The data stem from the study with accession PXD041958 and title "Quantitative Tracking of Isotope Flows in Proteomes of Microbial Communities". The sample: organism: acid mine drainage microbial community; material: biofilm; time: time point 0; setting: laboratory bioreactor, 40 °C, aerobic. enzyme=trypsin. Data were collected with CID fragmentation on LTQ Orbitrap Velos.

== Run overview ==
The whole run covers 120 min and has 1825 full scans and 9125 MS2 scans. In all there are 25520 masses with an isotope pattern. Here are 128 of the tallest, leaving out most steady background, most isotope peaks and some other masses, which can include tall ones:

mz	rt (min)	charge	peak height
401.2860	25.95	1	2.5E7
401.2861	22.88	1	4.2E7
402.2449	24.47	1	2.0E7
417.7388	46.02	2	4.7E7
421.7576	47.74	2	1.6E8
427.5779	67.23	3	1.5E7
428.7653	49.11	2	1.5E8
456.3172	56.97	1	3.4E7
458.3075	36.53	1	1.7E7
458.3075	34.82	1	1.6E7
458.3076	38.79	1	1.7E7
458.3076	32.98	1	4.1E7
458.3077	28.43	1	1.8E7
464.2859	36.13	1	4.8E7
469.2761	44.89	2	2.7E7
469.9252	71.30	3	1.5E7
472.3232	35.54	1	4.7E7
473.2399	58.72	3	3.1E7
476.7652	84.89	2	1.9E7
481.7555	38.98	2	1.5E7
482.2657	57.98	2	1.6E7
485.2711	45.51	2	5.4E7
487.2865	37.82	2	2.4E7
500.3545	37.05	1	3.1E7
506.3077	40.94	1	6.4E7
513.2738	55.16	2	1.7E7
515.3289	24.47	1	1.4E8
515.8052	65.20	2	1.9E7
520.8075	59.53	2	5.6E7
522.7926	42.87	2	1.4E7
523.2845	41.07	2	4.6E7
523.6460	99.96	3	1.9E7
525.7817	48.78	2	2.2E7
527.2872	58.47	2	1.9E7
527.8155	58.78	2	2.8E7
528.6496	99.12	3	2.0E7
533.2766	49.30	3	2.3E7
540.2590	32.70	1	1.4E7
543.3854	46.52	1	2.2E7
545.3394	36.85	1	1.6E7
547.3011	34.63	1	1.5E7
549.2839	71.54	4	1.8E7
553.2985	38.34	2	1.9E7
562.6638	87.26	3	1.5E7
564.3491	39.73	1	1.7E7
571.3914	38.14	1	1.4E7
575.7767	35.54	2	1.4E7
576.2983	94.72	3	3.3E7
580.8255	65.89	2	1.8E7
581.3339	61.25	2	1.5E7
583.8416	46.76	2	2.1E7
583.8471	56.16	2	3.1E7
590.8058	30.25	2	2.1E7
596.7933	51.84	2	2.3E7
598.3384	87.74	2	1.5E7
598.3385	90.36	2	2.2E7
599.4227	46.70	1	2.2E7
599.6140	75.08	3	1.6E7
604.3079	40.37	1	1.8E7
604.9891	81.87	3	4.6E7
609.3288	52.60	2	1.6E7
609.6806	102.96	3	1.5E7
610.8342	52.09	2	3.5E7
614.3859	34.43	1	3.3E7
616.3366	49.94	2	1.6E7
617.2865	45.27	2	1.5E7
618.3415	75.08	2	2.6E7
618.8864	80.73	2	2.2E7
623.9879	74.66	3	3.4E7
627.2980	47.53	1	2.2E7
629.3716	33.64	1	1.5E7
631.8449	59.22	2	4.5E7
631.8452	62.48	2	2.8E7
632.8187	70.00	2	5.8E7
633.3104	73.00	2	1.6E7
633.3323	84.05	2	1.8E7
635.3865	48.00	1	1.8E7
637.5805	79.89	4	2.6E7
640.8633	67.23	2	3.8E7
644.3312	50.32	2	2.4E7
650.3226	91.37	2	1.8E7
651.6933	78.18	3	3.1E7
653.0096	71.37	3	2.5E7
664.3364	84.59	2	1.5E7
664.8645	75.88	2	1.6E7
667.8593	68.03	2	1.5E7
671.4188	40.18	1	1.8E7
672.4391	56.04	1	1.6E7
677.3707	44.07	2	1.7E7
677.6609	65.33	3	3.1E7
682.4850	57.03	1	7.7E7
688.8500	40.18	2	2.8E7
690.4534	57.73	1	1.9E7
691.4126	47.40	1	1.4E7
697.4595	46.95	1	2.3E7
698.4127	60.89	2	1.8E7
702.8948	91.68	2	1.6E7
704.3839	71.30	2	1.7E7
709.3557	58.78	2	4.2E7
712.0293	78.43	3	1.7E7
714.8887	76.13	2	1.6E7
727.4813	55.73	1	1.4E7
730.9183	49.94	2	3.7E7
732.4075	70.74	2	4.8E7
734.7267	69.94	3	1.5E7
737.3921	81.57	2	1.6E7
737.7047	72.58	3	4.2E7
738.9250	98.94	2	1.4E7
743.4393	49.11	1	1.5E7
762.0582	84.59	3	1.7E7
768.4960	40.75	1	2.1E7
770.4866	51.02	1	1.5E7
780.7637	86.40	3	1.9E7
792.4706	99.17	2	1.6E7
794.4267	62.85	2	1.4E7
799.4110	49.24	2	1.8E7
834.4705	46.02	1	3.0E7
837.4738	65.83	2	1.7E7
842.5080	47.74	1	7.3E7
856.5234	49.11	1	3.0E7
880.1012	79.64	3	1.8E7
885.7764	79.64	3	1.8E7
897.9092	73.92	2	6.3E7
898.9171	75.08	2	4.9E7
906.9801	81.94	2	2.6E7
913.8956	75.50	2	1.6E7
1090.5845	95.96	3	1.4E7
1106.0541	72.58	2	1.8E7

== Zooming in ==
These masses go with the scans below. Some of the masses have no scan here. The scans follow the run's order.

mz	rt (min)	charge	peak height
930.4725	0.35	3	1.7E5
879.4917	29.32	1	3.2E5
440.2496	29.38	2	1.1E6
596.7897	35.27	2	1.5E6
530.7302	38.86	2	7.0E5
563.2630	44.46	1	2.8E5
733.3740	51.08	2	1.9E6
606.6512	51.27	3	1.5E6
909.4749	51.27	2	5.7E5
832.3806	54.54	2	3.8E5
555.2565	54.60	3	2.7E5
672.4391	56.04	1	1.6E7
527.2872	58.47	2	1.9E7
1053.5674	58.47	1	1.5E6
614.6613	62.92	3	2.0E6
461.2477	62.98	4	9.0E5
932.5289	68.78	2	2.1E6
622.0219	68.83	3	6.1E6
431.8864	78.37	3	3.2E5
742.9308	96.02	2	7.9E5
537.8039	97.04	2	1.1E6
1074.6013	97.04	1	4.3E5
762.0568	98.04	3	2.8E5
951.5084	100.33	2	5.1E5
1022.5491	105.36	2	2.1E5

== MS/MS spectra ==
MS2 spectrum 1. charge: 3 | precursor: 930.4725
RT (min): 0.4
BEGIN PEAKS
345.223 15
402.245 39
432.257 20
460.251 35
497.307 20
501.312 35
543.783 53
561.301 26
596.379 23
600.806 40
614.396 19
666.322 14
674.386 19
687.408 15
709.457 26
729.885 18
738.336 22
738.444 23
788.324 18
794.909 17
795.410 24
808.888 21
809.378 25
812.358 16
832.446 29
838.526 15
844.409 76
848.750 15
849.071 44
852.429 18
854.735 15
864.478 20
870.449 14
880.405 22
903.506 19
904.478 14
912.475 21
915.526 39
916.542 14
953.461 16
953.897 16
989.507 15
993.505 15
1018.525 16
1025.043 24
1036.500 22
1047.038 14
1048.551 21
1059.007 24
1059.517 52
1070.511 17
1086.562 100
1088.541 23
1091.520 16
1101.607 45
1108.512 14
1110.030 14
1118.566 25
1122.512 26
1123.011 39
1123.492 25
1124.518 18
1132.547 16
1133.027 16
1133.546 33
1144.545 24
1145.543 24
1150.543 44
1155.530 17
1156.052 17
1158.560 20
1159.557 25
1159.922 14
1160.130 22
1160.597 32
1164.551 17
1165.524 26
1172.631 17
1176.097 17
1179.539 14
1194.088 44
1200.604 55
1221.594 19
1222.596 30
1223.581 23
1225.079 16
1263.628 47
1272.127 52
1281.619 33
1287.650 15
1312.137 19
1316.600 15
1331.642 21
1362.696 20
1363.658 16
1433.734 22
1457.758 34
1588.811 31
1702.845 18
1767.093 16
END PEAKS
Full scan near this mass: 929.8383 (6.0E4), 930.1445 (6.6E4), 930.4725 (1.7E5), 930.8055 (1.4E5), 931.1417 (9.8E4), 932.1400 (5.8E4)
Matches:
1. LLPSLYDLWADGLMNPDMEIVGVAR via the M+1 peak | 0.99
Fragment matches: 345.22: y3, 402.25: y4, 501.31: y5, 543.78: y10^2, 600.81: y11^2, 614.40: y6, 666.32: y12^2, 687.41: b6, 808.89: y15^2, 844.41: y16^2, 915.53: b8, 989.51: y9, 1086.56: y10, 1101.61: b9, 1124.52: y20-17^2, 1133.03: y20^2, 1172.63: b10, 1200.60: y11, 1281.62: y23^2, 1287.65: b11, 1331.64: y12, 1457.76: b13, 1588.81: b14, 1702.85: b15

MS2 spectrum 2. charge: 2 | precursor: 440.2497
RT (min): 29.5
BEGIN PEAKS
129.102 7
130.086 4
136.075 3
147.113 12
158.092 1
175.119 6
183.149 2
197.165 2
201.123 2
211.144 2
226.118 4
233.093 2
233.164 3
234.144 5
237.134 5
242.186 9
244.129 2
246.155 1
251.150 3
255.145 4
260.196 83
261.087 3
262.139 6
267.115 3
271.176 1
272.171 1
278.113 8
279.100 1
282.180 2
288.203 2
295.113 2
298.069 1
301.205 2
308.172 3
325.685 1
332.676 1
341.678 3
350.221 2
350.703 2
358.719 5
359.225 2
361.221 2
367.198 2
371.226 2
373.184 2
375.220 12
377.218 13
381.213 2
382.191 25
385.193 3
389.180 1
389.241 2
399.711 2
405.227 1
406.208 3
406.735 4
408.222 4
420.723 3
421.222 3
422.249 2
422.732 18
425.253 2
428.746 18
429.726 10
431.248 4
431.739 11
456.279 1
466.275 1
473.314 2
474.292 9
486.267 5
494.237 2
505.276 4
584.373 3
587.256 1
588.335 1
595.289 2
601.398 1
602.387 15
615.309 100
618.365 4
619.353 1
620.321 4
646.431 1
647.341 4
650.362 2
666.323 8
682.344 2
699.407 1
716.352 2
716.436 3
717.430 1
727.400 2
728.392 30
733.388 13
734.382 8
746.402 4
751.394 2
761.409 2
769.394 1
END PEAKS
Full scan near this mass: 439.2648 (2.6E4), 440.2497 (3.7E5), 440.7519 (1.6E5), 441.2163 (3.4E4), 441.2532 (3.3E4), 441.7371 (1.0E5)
Matches:
1. YNKVIDK | 0.99
Fragment matches: 129.10: y1-18, 130.09: y1-17, 136.08: Y immonium, 147.11: y1, 244.13: y2-18, 261.09: b2-17, 262.14: y2, 278.11: b2, 358.72: y6^2, 367.20: b6^2, 375.22: y3, 389.18: b3-17, 406.21: b3, 431.25: precursor-18^2, 431.74: precursor-17^2, 456.28: y4-18, 474.29: y4, 505.28: b4, 584.37: y5-18, 602.39: y5, 618.37: b5, 699.41: y6-17, 716.44: y6, 733.39: b6

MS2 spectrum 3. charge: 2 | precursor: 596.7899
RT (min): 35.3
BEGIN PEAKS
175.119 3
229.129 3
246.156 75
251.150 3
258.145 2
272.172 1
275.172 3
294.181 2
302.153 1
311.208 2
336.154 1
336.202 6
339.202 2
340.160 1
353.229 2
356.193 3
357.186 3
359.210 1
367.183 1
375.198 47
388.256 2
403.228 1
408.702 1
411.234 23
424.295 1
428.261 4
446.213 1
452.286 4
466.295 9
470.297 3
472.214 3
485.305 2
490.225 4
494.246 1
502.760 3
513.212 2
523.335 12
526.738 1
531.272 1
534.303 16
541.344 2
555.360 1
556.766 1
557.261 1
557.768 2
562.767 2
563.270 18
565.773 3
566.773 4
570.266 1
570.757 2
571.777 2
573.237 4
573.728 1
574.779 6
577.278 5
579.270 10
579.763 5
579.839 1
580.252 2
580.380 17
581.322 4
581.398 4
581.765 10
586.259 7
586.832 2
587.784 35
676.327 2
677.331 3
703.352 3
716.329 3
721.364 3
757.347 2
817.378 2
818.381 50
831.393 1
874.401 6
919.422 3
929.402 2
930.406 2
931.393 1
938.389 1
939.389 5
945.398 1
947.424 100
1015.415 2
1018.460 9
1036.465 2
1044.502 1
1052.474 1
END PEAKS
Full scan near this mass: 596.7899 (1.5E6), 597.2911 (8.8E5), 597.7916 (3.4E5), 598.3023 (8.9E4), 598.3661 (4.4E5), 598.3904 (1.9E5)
Matches:
1. MGLGTSRN[Deamidated]EAR | 0.99
Fragment matches: 175.12: y1, 229.13: y2-17, 246.16: y2, 302.15: b3, 357.19: y3-18, 367.18: y6^2, 375.20: y3, 408.70: y7-18^2, 446.21: y8^2, 472.21: y4-18, 490.23: y4, 494.25: y9-17^2, 502.76: y9^2, 531.27: y10^2, 587.78: precursor-18^2, 703.35: b7, 716.33: y6-17, 817.38: y7-17, 818.38: b8, 874.40: y8-17, 919.42: a9, 930.41: b9-17, 947.42: b9, 1018.46: b10, 1044.50: y10-17

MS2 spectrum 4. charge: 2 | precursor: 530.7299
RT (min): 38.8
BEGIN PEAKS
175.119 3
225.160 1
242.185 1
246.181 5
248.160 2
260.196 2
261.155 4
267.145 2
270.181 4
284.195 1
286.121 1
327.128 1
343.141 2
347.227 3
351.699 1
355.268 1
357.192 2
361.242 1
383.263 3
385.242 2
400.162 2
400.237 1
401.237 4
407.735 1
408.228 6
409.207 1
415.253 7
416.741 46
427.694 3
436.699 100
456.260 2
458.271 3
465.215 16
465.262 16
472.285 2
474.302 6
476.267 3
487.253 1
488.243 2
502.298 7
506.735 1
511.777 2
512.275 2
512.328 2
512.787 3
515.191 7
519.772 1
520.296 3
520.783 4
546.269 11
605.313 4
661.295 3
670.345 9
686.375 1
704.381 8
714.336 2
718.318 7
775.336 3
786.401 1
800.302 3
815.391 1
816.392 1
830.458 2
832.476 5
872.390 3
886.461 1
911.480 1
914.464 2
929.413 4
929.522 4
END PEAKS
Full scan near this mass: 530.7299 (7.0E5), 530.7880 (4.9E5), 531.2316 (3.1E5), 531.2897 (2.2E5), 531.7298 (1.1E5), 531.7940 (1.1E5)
Matches:
1. MGPGGDGPMGGK | 0.99
Fragment matches: 261.16: y3, 286.12: b3, 327.13: internal PGGD, 343.14: b4, 400.16: b5, 427.69: y10-18^2, 436.70: y10^2, 465.22: y11^2, 515.19: b6, 546.27: y6, 661.30: y7, 718.32: y8, 775.34: y9, 800.30: b9, 872.39: y10, 929.41: y11

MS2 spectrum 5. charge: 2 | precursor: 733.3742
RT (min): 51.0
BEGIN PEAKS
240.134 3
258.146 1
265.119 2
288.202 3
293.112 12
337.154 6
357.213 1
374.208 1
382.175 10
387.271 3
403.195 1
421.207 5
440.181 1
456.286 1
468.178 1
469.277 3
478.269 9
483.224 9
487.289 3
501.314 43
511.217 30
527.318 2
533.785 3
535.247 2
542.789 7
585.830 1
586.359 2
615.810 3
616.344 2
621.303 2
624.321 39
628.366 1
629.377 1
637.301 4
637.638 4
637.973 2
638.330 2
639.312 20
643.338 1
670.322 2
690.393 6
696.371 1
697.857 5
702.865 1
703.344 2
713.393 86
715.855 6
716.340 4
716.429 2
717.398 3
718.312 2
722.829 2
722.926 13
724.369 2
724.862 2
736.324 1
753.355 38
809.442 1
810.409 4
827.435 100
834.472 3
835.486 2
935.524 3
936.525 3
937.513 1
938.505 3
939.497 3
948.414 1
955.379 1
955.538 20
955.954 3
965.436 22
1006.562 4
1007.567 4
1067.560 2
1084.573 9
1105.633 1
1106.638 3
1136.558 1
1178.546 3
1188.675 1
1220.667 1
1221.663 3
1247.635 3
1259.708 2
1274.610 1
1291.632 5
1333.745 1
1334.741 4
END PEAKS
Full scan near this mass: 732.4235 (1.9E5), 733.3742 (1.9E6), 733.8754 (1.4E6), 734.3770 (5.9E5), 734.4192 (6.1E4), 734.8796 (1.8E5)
Matches:
1. AFYEKNPN[Deamidated]NVIR | 0.99
Fragment matches: 240.13: internal EK-18, 258.15: internal EK, 265.12: internal YE-28, 288.20: y2, 293.11: internal YE, 382.18: b3, 387.27: y3, 403.20: internal YEK-18, 421.21: internal YEK, 440.18: internal FYE, 478.27: y8^2, 483.22: b8^2, 501.31: y4, 511.22: b4, 533.79: y9-18^2, 535.25: internal YEKN, 542.79: y9^2, 615.81: y10-17^2, 616.34: y5, 621.30: b5-18, 624.32: y10^2, 639.31: b5, 696.37: y6-17, 697.86: y11^2, 713.39: y6, 724.37: precursor-18^2, 724.86: precursor-17^2, 736.32: b6-17, 753.36: b6, 810.41: y7-17, 827.44: y7, 938.51: y8-17, 948.41: b8-17, 955.54: y8, 965.44: b8, 1084.57: y9, 1178.55: b10, 1247.64: y10, 1274.61: b11-17, 1291.63: b11

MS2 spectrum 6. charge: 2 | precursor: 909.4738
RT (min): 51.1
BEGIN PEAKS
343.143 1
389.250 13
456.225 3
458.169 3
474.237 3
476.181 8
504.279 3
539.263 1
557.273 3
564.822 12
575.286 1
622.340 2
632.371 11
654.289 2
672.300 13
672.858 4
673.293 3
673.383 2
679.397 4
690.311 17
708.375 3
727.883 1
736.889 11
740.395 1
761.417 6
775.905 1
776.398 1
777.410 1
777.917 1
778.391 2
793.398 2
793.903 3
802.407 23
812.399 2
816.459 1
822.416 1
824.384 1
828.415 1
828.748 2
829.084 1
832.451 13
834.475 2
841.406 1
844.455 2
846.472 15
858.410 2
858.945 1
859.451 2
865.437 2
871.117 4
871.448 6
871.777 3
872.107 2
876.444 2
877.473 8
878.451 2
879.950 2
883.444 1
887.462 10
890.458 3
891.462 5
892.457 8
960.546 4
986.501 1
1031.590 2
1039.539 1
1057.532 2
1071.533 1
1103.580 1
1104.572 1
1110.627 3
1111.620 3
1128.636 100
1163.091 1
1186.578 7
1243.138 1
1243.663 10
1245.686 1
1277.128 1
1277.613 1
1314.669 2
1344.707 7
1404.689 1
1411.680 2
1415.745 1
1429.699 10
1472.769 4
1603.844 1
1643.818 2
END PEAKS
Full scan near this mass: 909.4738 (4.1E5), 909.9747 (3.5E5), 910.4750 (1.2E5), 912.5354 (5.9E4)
Matches:
1. TLMGATDPAKAEKDTLR | 0.99
Fragment matches: 389.25: y3, 456.23: b5-18, 474.24: b5, 504.28: y4, 557.27: b6-18, 564.82: y10^2, 575.29: b6, 622.34: y11^2, 632.37: y5, 672.30: b7-18, 672.86: y12^2, 690.31: b7, 708.38: y13^2, 727.88: y14-18^2, 736.89: y14^2, 761.42: y6, 793.40: y15-18^2, 793.90: y15-17^2, 802.41: y15^2, 822.42: b16^2, 832.45: y7, 858.41: b9, 858.95: y16^2, 859.45: y16^2 isotope, 960.55: y8, 986.50: b10, 1031.59: y9, 1057.53: b11, 1110.63: y10-18, 1111.62: y10-17, 1128.64: y10, 1186.58: b12, 1243.66: y11, 1314.67: b13, 1344.71: y12, 1411.68: b14-18, 1415.75: y13, 1429.70: b14, 1472.77: y14, 1643.82: b16

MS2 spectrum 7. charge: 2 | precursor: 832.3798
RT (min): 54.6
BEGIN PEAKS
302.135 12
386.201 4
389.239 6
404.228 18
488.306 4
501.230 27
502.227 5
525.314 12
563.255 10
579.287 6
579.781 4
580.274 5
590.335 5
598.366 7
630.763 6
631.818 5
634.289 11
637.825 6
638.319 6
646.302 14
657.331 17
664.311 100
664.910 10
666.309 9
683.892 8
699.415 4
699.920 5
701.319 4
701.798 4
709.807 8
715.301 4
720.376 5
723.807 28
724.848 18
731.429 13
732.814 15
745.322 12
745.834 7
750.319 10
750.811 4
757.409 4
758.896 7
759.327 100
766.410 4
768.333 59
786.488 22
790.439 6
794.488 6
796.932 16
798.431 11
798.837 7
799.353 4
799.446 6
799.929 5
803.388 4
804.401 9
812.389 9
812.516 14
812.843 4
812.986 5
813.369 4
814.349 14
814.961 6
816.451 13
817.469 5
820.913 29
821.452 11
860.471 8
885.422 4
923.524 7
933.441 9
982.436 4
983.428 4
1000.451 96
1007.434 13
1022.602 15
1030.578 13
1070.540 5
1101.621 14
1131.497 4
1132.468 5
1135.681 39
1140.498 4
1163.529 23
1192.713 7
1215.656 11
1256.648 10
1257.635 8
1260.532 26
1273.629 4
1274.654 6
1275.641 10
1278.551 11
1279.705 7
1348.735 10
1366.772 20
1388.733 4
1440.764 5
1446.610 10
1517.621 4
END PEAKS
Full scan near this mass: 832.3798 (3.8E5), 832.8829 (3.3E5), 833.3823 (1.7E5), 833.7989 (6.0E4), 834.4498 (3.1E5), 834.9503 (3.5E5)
Matches:
1. KAGEN[Deamidated]RPMDMEWAK | 0.99
Fragment matches: 386.20: b4, 404.23: y3, 501.23: b5, 630.76: b11^2, 646.30: y5-18, 657.33: b6, 664.31: y5, 715.30: b12-17^2, 723.81: b12^2, 732.81: y12^2, 750.32: b13-18^2, 750.81: b13-17^2, 759.33: b13^2, 768.33: y13^2, 885.42: b8, 982.44: b9-18, 983.43: b9-17, 1000.45: b9, 1007.43: y8, 1131.50: b10, 1163.53: y9, 1260.53: b11, 1278.55: y10, 1446.61: b12

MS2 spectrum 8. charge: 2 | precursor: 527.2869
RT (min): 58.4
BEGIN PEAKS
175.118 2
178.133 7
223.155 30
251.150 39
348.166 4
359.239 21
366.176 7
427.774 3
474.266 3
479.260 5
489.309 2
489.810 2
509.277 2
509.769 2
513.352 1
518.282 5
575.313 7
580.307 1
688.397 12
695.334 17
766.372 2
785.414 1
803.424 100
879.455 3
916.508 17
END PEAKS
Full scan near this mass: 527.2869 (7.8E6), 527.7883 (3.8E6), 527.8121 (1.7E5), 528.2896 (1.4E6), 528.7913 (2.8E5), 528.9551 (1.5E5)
Matches:
1. HIDLTDAIR | 0.99
Fragment matches: 175.12: y1, 223.16: a2, 251.15: b2, 359.24: y3, 366.18: b3, 474.27: y4, 479.26: b4, 518.28: precursor-18^2, 575.31: y5, 580.31: b5, 688.40: y6, 695.33: b6, 766.37: b7, 785.41: y7-18, 803.42: y7, 879.46: b8, 916.51: y8

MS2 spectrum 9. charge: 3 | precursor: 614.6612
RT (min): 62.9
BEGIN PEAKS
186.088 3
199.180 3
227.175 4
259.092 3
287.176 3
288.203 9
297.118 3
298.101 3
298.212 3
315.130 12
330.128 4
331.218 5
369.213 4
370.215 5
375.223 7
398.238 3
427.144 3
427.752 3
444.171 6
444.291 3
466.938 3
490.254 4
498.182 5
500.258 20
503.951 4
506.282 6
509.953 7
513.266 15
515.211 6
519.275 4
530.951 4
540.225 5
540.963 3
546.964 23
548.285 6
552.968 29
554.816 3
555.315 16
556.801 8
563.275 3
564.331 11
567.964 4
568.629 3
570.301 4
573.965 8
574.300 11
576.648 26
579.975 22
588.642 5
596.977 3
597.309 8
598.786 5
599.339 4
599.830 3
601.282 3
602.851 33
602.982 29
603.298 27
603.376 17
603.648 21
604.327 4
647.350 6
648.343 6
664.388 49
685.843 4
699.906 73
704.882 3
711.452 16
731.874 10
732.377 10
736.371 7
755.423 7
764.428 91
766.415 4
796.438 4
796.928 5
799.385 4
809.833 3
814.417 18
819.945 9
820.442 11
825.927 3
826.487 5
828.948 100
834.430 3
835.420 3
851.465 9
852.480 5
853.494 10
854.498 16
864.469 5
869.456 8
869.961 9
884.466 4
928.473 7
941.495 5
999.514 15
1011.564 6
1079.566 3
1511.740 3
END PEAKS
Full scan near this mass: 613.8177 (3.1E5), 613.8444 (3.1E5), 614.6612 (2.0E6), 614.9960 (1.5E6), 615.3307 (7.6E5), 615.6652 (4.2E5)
Matches:
1. NAEEALSKPISEIERR | 0.99
Fragment matches: 186.09: b2, 259.09: internal EE, 287.18: y4^2, 297.12: b3-18, 298.10: b3-17, 315.13: b3, 330.13: internal AEE, 331.22: y2, 427.14: b4-17, 444.17: b4, 498.18: b5-17, 509.95: y13^3, 515.21: b5, 552.97: y14^3, 564.33: y9^2, 576.65: y15^3, 664.39: y11^2, 699.91: y12^2, 755.42: y13-18^2, 764.43: y13^2, 819.95: y14-18^2, 820.44: y14-17^2, 825.93: b15-17^2, 828.95: y14^2, 834.43: b15^2, 864.47: y15^2

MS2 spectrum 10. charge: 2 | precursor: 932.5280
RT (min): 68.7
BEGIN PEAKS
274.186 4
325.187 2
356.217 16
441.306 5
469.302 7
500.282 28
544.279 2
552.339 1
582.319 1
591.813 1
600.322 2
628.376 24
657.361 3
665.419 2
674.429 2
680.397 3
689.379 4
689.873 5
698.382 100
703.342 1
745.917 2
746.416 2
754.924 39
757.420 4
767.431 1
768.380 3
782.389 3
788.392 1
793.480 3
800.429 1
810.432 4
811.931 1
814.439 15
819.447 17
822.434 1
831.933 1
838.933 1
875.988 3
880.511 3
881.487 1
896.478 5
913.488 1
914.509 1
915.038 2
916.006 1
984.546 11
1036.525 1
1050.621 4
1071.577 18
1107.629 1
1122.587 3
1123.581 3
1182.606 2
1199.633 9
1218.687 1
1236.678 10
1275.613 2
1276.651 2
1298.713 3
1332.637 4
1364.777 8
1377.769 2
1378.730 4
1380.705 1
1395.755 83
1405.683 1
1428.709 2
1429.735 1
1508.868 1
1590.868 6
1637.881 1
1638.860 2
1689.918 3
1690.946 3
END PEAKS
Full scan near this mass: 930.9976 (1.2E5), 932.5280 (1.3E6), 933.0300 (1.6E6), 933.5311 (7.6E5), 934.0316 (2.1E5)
Matches:
1. LLEIPVQSGLGEKPEVR | 0.99
Fragment matches: 274.19: y2, 325.19: internal PVQ, 356.22: b3, 441.31: a4, 469.30: b4, 500.28: y4, 591.81: y11-17^2, 600.32: y11^2, 628.38: y5, 665.42: b6, 689.38: y13-18^2, 689.87: y13-17^2, 698.38: y13^2, 745.92: y14-18^2, 746.42: y14-17^2, 754.92: y14^2, 757.42: y6, 793.48: b7, 810.43: y15-18^2, 814.44: y7, 819.45: y15^2, 875.99: y16^2, 880.51: b8, 984.55: y9, 1050.62: b10, 1071.58: y10, 1107.63: b11, 1182.61: y11-17, 1199.63: y11, 1236.68: b12, 1298.71: y12, 1364.78: b13, 1378.73: y13-17, 1395.76: y13, 1590.87: b15, 1637.88: y15

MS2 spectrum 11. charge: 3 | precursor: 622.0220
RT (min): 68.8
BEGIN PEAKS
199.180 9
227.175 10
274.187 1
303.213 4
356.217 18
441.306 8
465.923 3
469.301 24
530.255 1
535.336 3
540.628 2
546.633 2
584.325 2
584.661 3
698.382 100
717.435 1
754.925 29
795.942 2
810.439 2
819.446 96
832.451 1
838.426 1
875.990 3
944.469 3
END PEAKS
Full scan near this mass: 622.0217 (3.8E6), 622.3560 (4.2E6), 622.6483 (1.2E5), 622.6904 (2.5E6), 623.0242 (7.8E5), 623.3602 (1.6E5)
The same neutral mass as scan 10, in a different charge state and at about the same time. The peaks in common include scan 10's b3, b4, y2, y13^2, y14^2, y15^2 and y16^2.
Matches:
1. LLEIPVQSGLGEKPEVR | 0.90
Fragment matches: 199.18: a2, 227.18: b2, 274.19: y2, 356.22: b3, 441.31: a4, 469.30: b4, 546.63: y15^3, 584.33: y16^3, 584.66: y16^3 isotope, 698.38: y13^2, 754.93: y14^2, 795.94: b15^2, 810.44: y15-18^2, 819.45: y15^2, 875.99: y16^2

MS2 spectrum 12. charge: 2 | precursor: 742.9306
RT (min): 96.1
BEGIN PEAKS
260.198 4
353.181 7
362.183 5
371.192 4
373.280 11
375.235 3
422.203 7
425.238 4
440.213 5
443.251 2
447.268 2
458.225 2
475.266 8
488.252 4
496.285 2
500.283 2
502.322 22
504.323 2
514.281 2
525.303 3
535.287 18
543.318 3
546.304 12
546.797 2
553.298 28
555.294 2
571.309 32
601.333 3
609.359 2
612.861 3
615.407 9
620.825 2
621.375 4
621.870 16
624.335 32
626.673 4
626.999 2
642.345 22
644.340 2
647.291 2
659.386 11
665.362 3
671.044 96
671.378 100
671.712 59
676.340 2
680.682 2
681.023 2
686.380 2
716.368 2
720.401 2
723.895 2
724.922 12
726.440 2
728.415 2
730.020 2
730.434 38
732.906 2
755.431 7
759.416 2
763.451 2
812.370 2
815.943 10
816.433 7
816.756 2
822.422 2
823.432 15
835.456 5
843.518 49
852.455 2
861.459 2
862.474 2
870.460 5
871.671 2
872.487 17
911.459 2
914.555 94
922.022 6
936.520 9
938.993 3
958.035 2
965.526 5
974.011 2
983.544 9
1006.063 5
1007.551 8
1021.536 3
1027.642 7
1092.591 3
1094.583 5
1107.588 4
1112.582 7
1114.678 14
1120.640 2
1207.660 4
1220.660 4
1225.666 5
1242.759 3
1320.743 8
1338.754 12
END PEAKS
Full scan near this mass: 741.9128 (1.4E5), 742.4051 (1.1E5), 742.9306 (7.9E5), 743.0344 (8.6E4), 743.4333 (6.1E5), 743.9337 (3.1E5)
Matches:
1. ELQSLALDIELLK | 0.99
Fragment matches: 260.20: y2, 353.18: b3-18, 371.19: b3, 373.28: y3, 440.21: b4-18, 458.23: b4, 502.32: y4, 543.32: a5, 553.30: b5-18, 571.31: b5, 612.86: y11-18^2, 615.41: y5, 621.87: y11^2, 624.34: b6-18, 642.35: b6, 730.43: y6, 755.43: b7, 843.52: y7, 852.46: b8-18, 870.46: b8, 914.56: y8, 965.53: b9-18, 983.54: b9, 1027.64: y9, 1094.58: b10-18, 1112.58: b10, 1114.68: y10, 1207.66: b11-18, 1225.67: b11, 1320.74: b12-18, 1338.75: b12

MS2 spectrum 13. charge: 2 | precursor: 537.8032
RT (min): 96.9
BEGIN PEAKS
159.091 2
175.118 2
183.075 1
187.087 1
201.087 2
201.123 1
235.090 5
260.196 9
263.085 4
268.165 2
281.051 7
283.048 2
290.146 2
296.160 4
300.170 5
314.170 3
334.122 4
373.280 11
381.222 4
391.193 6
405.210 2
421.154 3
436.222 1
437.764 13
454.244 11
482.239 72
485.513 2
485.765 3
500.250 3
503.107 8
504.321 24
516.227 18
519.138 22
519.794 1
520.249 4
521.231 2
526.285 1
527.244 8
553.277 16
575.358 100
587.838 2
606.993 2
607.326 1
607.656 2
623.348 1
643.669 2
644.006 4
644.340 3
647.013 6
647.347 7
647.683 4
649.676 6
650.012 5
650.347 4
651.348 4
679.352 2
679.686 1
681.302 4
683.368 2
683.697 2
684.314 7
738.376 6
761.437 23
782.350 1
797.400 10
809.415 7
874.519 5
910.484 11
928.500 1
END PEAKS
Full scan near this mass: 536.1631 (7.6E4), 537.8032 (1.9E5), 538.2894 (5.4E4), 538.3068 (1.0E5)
Matches:
1. EALWAMILK | 0.99
Fragment matches: 159.09: W immonium, 183.08: b2-18, 201.09: b2, 260.20: y2, 296.16: b3-18, 300.17: internal LW, 314.17: b3, 373.28: y3, 381.22: y6^2, 437.76: y7^2, 482.24: b4-18, 500.25: b4, 504.32: y4, 553.28: b5-18, 575.36: y5, 684.31: b6-18, 761.44: y6, 797.40: b7-18, 874.52: y7, 910.48: b8-18, 928.50: b8

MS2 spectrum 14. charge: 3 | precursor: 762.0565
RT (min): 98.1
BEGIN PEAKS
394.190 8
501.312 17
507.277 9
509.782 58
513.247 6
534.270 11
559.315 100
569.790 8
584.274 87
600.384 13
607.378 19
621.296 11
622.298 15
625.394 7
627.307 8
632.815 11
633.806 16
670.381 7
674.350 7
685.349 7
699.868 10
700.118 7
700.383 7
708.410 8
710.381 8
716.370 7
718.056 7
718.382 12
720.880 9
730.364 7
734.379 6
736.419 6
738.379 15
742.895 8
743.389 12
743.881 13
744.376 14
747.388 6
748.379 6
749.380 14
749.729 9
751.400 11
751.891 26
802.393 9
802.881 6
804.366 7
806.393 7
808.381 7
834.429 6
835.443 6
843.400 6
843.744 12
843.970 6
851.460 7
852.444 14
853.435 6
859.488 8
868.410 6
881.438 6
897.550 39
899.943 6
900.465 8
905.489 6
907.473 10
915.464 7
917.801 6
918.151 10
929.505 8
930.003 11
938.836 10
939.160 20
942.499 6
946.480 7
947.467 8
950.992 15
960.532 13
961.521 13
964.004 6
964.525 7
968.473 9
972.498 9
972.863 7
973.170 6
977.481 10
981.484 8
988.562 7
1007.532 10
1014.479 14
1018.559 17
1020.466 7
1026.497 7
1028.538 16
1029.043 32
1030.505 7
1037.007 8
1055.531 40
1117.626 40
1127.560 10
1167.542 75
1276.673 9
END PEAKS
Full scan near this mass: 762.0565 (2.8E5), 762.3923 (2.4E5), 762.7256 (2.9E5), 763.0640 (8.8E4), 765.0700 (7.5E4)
Matches:
1. GSAKDFISLVVPFYNEGEGVR | 0.30
Fragment matches: 509.78: b10^2, 559.32: b11^2, 584.27: y10^2, 633.81: y11^2, 806.39: b8, 968.47: b18-18^2, 977.48: b18^2, 1018.56: b10, 1055.53: b20^2, 1117.63: b11, 1167.54: y10

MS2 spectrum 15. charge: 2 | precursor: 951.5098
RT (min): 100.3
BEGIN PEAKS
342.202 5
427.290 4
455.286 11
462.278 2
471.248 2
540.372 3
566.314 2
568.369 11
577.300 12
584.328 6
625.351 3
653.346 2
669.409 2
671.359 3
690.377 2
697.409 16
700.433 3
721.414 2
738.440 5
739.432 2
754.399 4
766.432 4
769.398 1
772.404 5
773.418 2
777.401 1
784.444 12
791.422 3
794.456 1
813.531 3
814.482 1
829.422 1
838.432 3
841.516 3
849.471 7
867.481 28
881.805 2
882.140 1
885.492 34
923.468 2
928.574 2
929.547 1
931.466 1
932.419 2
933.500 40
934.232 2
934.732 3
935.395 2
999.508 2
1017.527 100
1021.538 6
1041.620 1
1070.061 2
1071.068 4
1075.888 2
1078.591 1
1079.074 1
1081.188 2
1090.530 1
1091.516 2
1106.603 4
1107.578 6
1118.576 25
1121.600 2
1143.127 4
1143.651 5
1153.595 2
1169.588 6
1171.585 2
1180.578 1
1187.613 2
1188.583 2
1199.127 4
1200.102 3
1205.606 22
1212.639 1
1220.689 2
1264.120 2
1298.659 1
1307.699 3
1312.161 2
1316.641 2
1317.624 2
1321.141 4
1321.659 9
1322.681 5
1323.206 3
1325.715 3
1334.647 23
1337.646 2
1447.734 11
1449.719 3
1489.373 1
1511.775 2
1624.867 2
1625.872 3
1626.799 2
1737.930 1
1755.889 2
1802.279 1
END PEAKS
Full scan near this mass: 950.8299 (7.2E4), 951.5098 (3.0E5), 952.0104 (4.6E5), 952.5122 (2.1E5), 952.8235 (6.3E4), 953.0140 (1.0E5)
Matches:
1. LIDIIESTPETIDALMK | 0.99
Fragment matches: 342.20: b3, 427.29: a4, 455.29: b4, 462.28: y4, 540.37: a5, 568.37: b5, 577.30: y5, 697.41: b6, 766.43: b7-18, 772.40: y14-17^2, 773.42: y7-18, 784.44: b7, 829.42: y15-18^2, 838.43: y15^2, 867.48: b8-18, 885.49: b8, 999.51: y9-18, 1017.53: y9, 1118.58: y10, 1188.58: y11-17, 1205.61: y11, 1212.64: b11, 1307.70: b12-18, 1316.64: y12-18, 1317.62: y12-17, 1325.72: b12, 1334.65: y12, 1447.73: y13, 1511.78: b14, 1624.87: b15, 1625.87: b15 isotope

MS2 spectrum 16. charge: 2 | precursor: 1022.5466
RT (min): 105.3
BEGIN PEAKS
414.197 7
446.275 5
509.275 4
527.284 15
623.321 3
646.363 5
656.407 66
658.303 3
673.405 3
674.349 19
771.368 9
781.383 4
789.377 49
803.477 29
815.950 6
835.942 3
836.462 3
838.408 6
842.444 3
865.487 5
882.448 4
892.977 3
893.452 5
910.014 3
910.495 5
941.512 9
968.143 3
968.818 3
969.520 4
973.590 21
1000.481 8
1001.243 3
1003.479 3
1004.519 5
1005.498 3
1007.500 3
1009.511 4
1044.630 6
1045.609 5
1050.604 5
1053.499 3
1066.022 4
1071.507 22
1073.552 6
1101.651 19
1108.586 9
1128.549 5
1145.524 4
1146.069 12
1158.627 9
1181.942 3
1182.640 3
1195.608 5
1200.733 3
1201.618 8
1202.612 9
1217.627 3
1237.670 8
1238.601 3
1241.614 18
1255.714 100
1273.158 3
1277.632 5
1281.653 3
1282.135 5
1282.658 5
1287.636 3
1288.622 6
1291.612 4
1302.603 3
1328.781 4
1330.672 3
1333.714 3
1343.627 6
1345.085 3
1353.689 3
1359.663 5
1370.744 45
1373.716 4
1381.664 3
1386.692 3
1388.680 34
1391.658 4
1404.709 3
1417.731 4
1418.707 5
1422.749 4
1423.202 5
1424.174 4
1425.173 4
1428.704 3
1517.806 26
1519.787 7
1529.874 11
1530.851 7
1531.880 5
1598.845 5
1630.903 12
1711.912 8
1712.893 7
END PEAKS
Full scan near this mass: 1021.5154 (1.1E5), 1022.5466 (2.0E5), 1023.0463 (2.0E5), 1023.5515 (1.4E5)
Matches:
1. GGEAVLFDPGGAGLFPILSAR | 0.99
Fragment matches: 414.20: b5, 446.28: y4, 509.28: b6-18, 527.28: b6, 656.41: y6, 674.35: b7, 771.37: b8-18, 789.38: b8, 803.48: y7, 815.95: y16^2, 865.49: y17^2, 973.59: y9, 1000.48: b11, 1044.63: y10, 1053.50: b12-18, 1071.51: b12, 1101.65: y11, 1128.55: b13, 1241.61: b14, 1255.71: y13, 1353.69: y14-17, 1370.74: y14, 1388.68: b15, 1517.81: y15, 1598.85: b17, 1630.90: y16, 1711.91: b18

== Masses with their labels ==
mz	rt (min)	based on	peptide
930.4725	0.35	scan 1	LLPSLYDLWADGLMNPDMEIVGVAR via the M+1 peak
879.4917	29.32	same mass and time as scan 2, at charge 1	YNKVIDK
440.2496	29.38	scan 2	YNKVIDK
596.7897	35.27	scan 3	MGLGTSRN[Deamidated]EAR
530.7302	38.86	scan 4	MGPGGDGPMGGK
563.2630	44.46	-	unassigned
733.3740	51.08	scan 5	AFYEKNPN[Deamidated]NVIR
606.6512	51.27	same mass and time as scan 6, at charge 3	TLMGATDPAKAEKDTLR
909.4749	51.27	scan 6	TLMGATDPAKAEKDTLR
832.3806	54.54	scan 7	KAGEN[Deamidated]RPMDMEWAK
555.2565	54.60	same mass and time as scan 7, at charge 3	KAGEN[Deamidated]RPMDMEWAK
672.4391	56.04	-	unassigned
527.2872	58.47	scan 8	HIDLTDAIR
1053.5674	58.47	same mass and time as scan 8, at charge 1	HIDLTDAIR
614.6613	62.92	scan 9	NAEEALSKPISEIERR
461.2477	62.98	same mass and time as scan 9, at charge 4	NAEEALSKPISEIERR
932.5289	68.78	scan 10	LLEIPVQSGLGEKPEVR
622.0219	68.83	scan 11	LLEIPVQSGLGEKPEVR
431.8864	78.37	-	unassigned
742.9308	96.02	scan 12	ELQSLALDIELLK
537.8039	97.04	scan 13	EALWAMILK
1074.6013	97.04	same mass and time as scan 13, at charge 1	EALWAMILK
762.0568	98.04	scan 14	GSAKDFISLVVPFYNEGEGVR (only a guess)
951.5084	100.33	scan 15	LIDIIESTPETIDALMK
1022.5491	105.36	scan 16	GGEAVLFDPGGAGLFPILSAR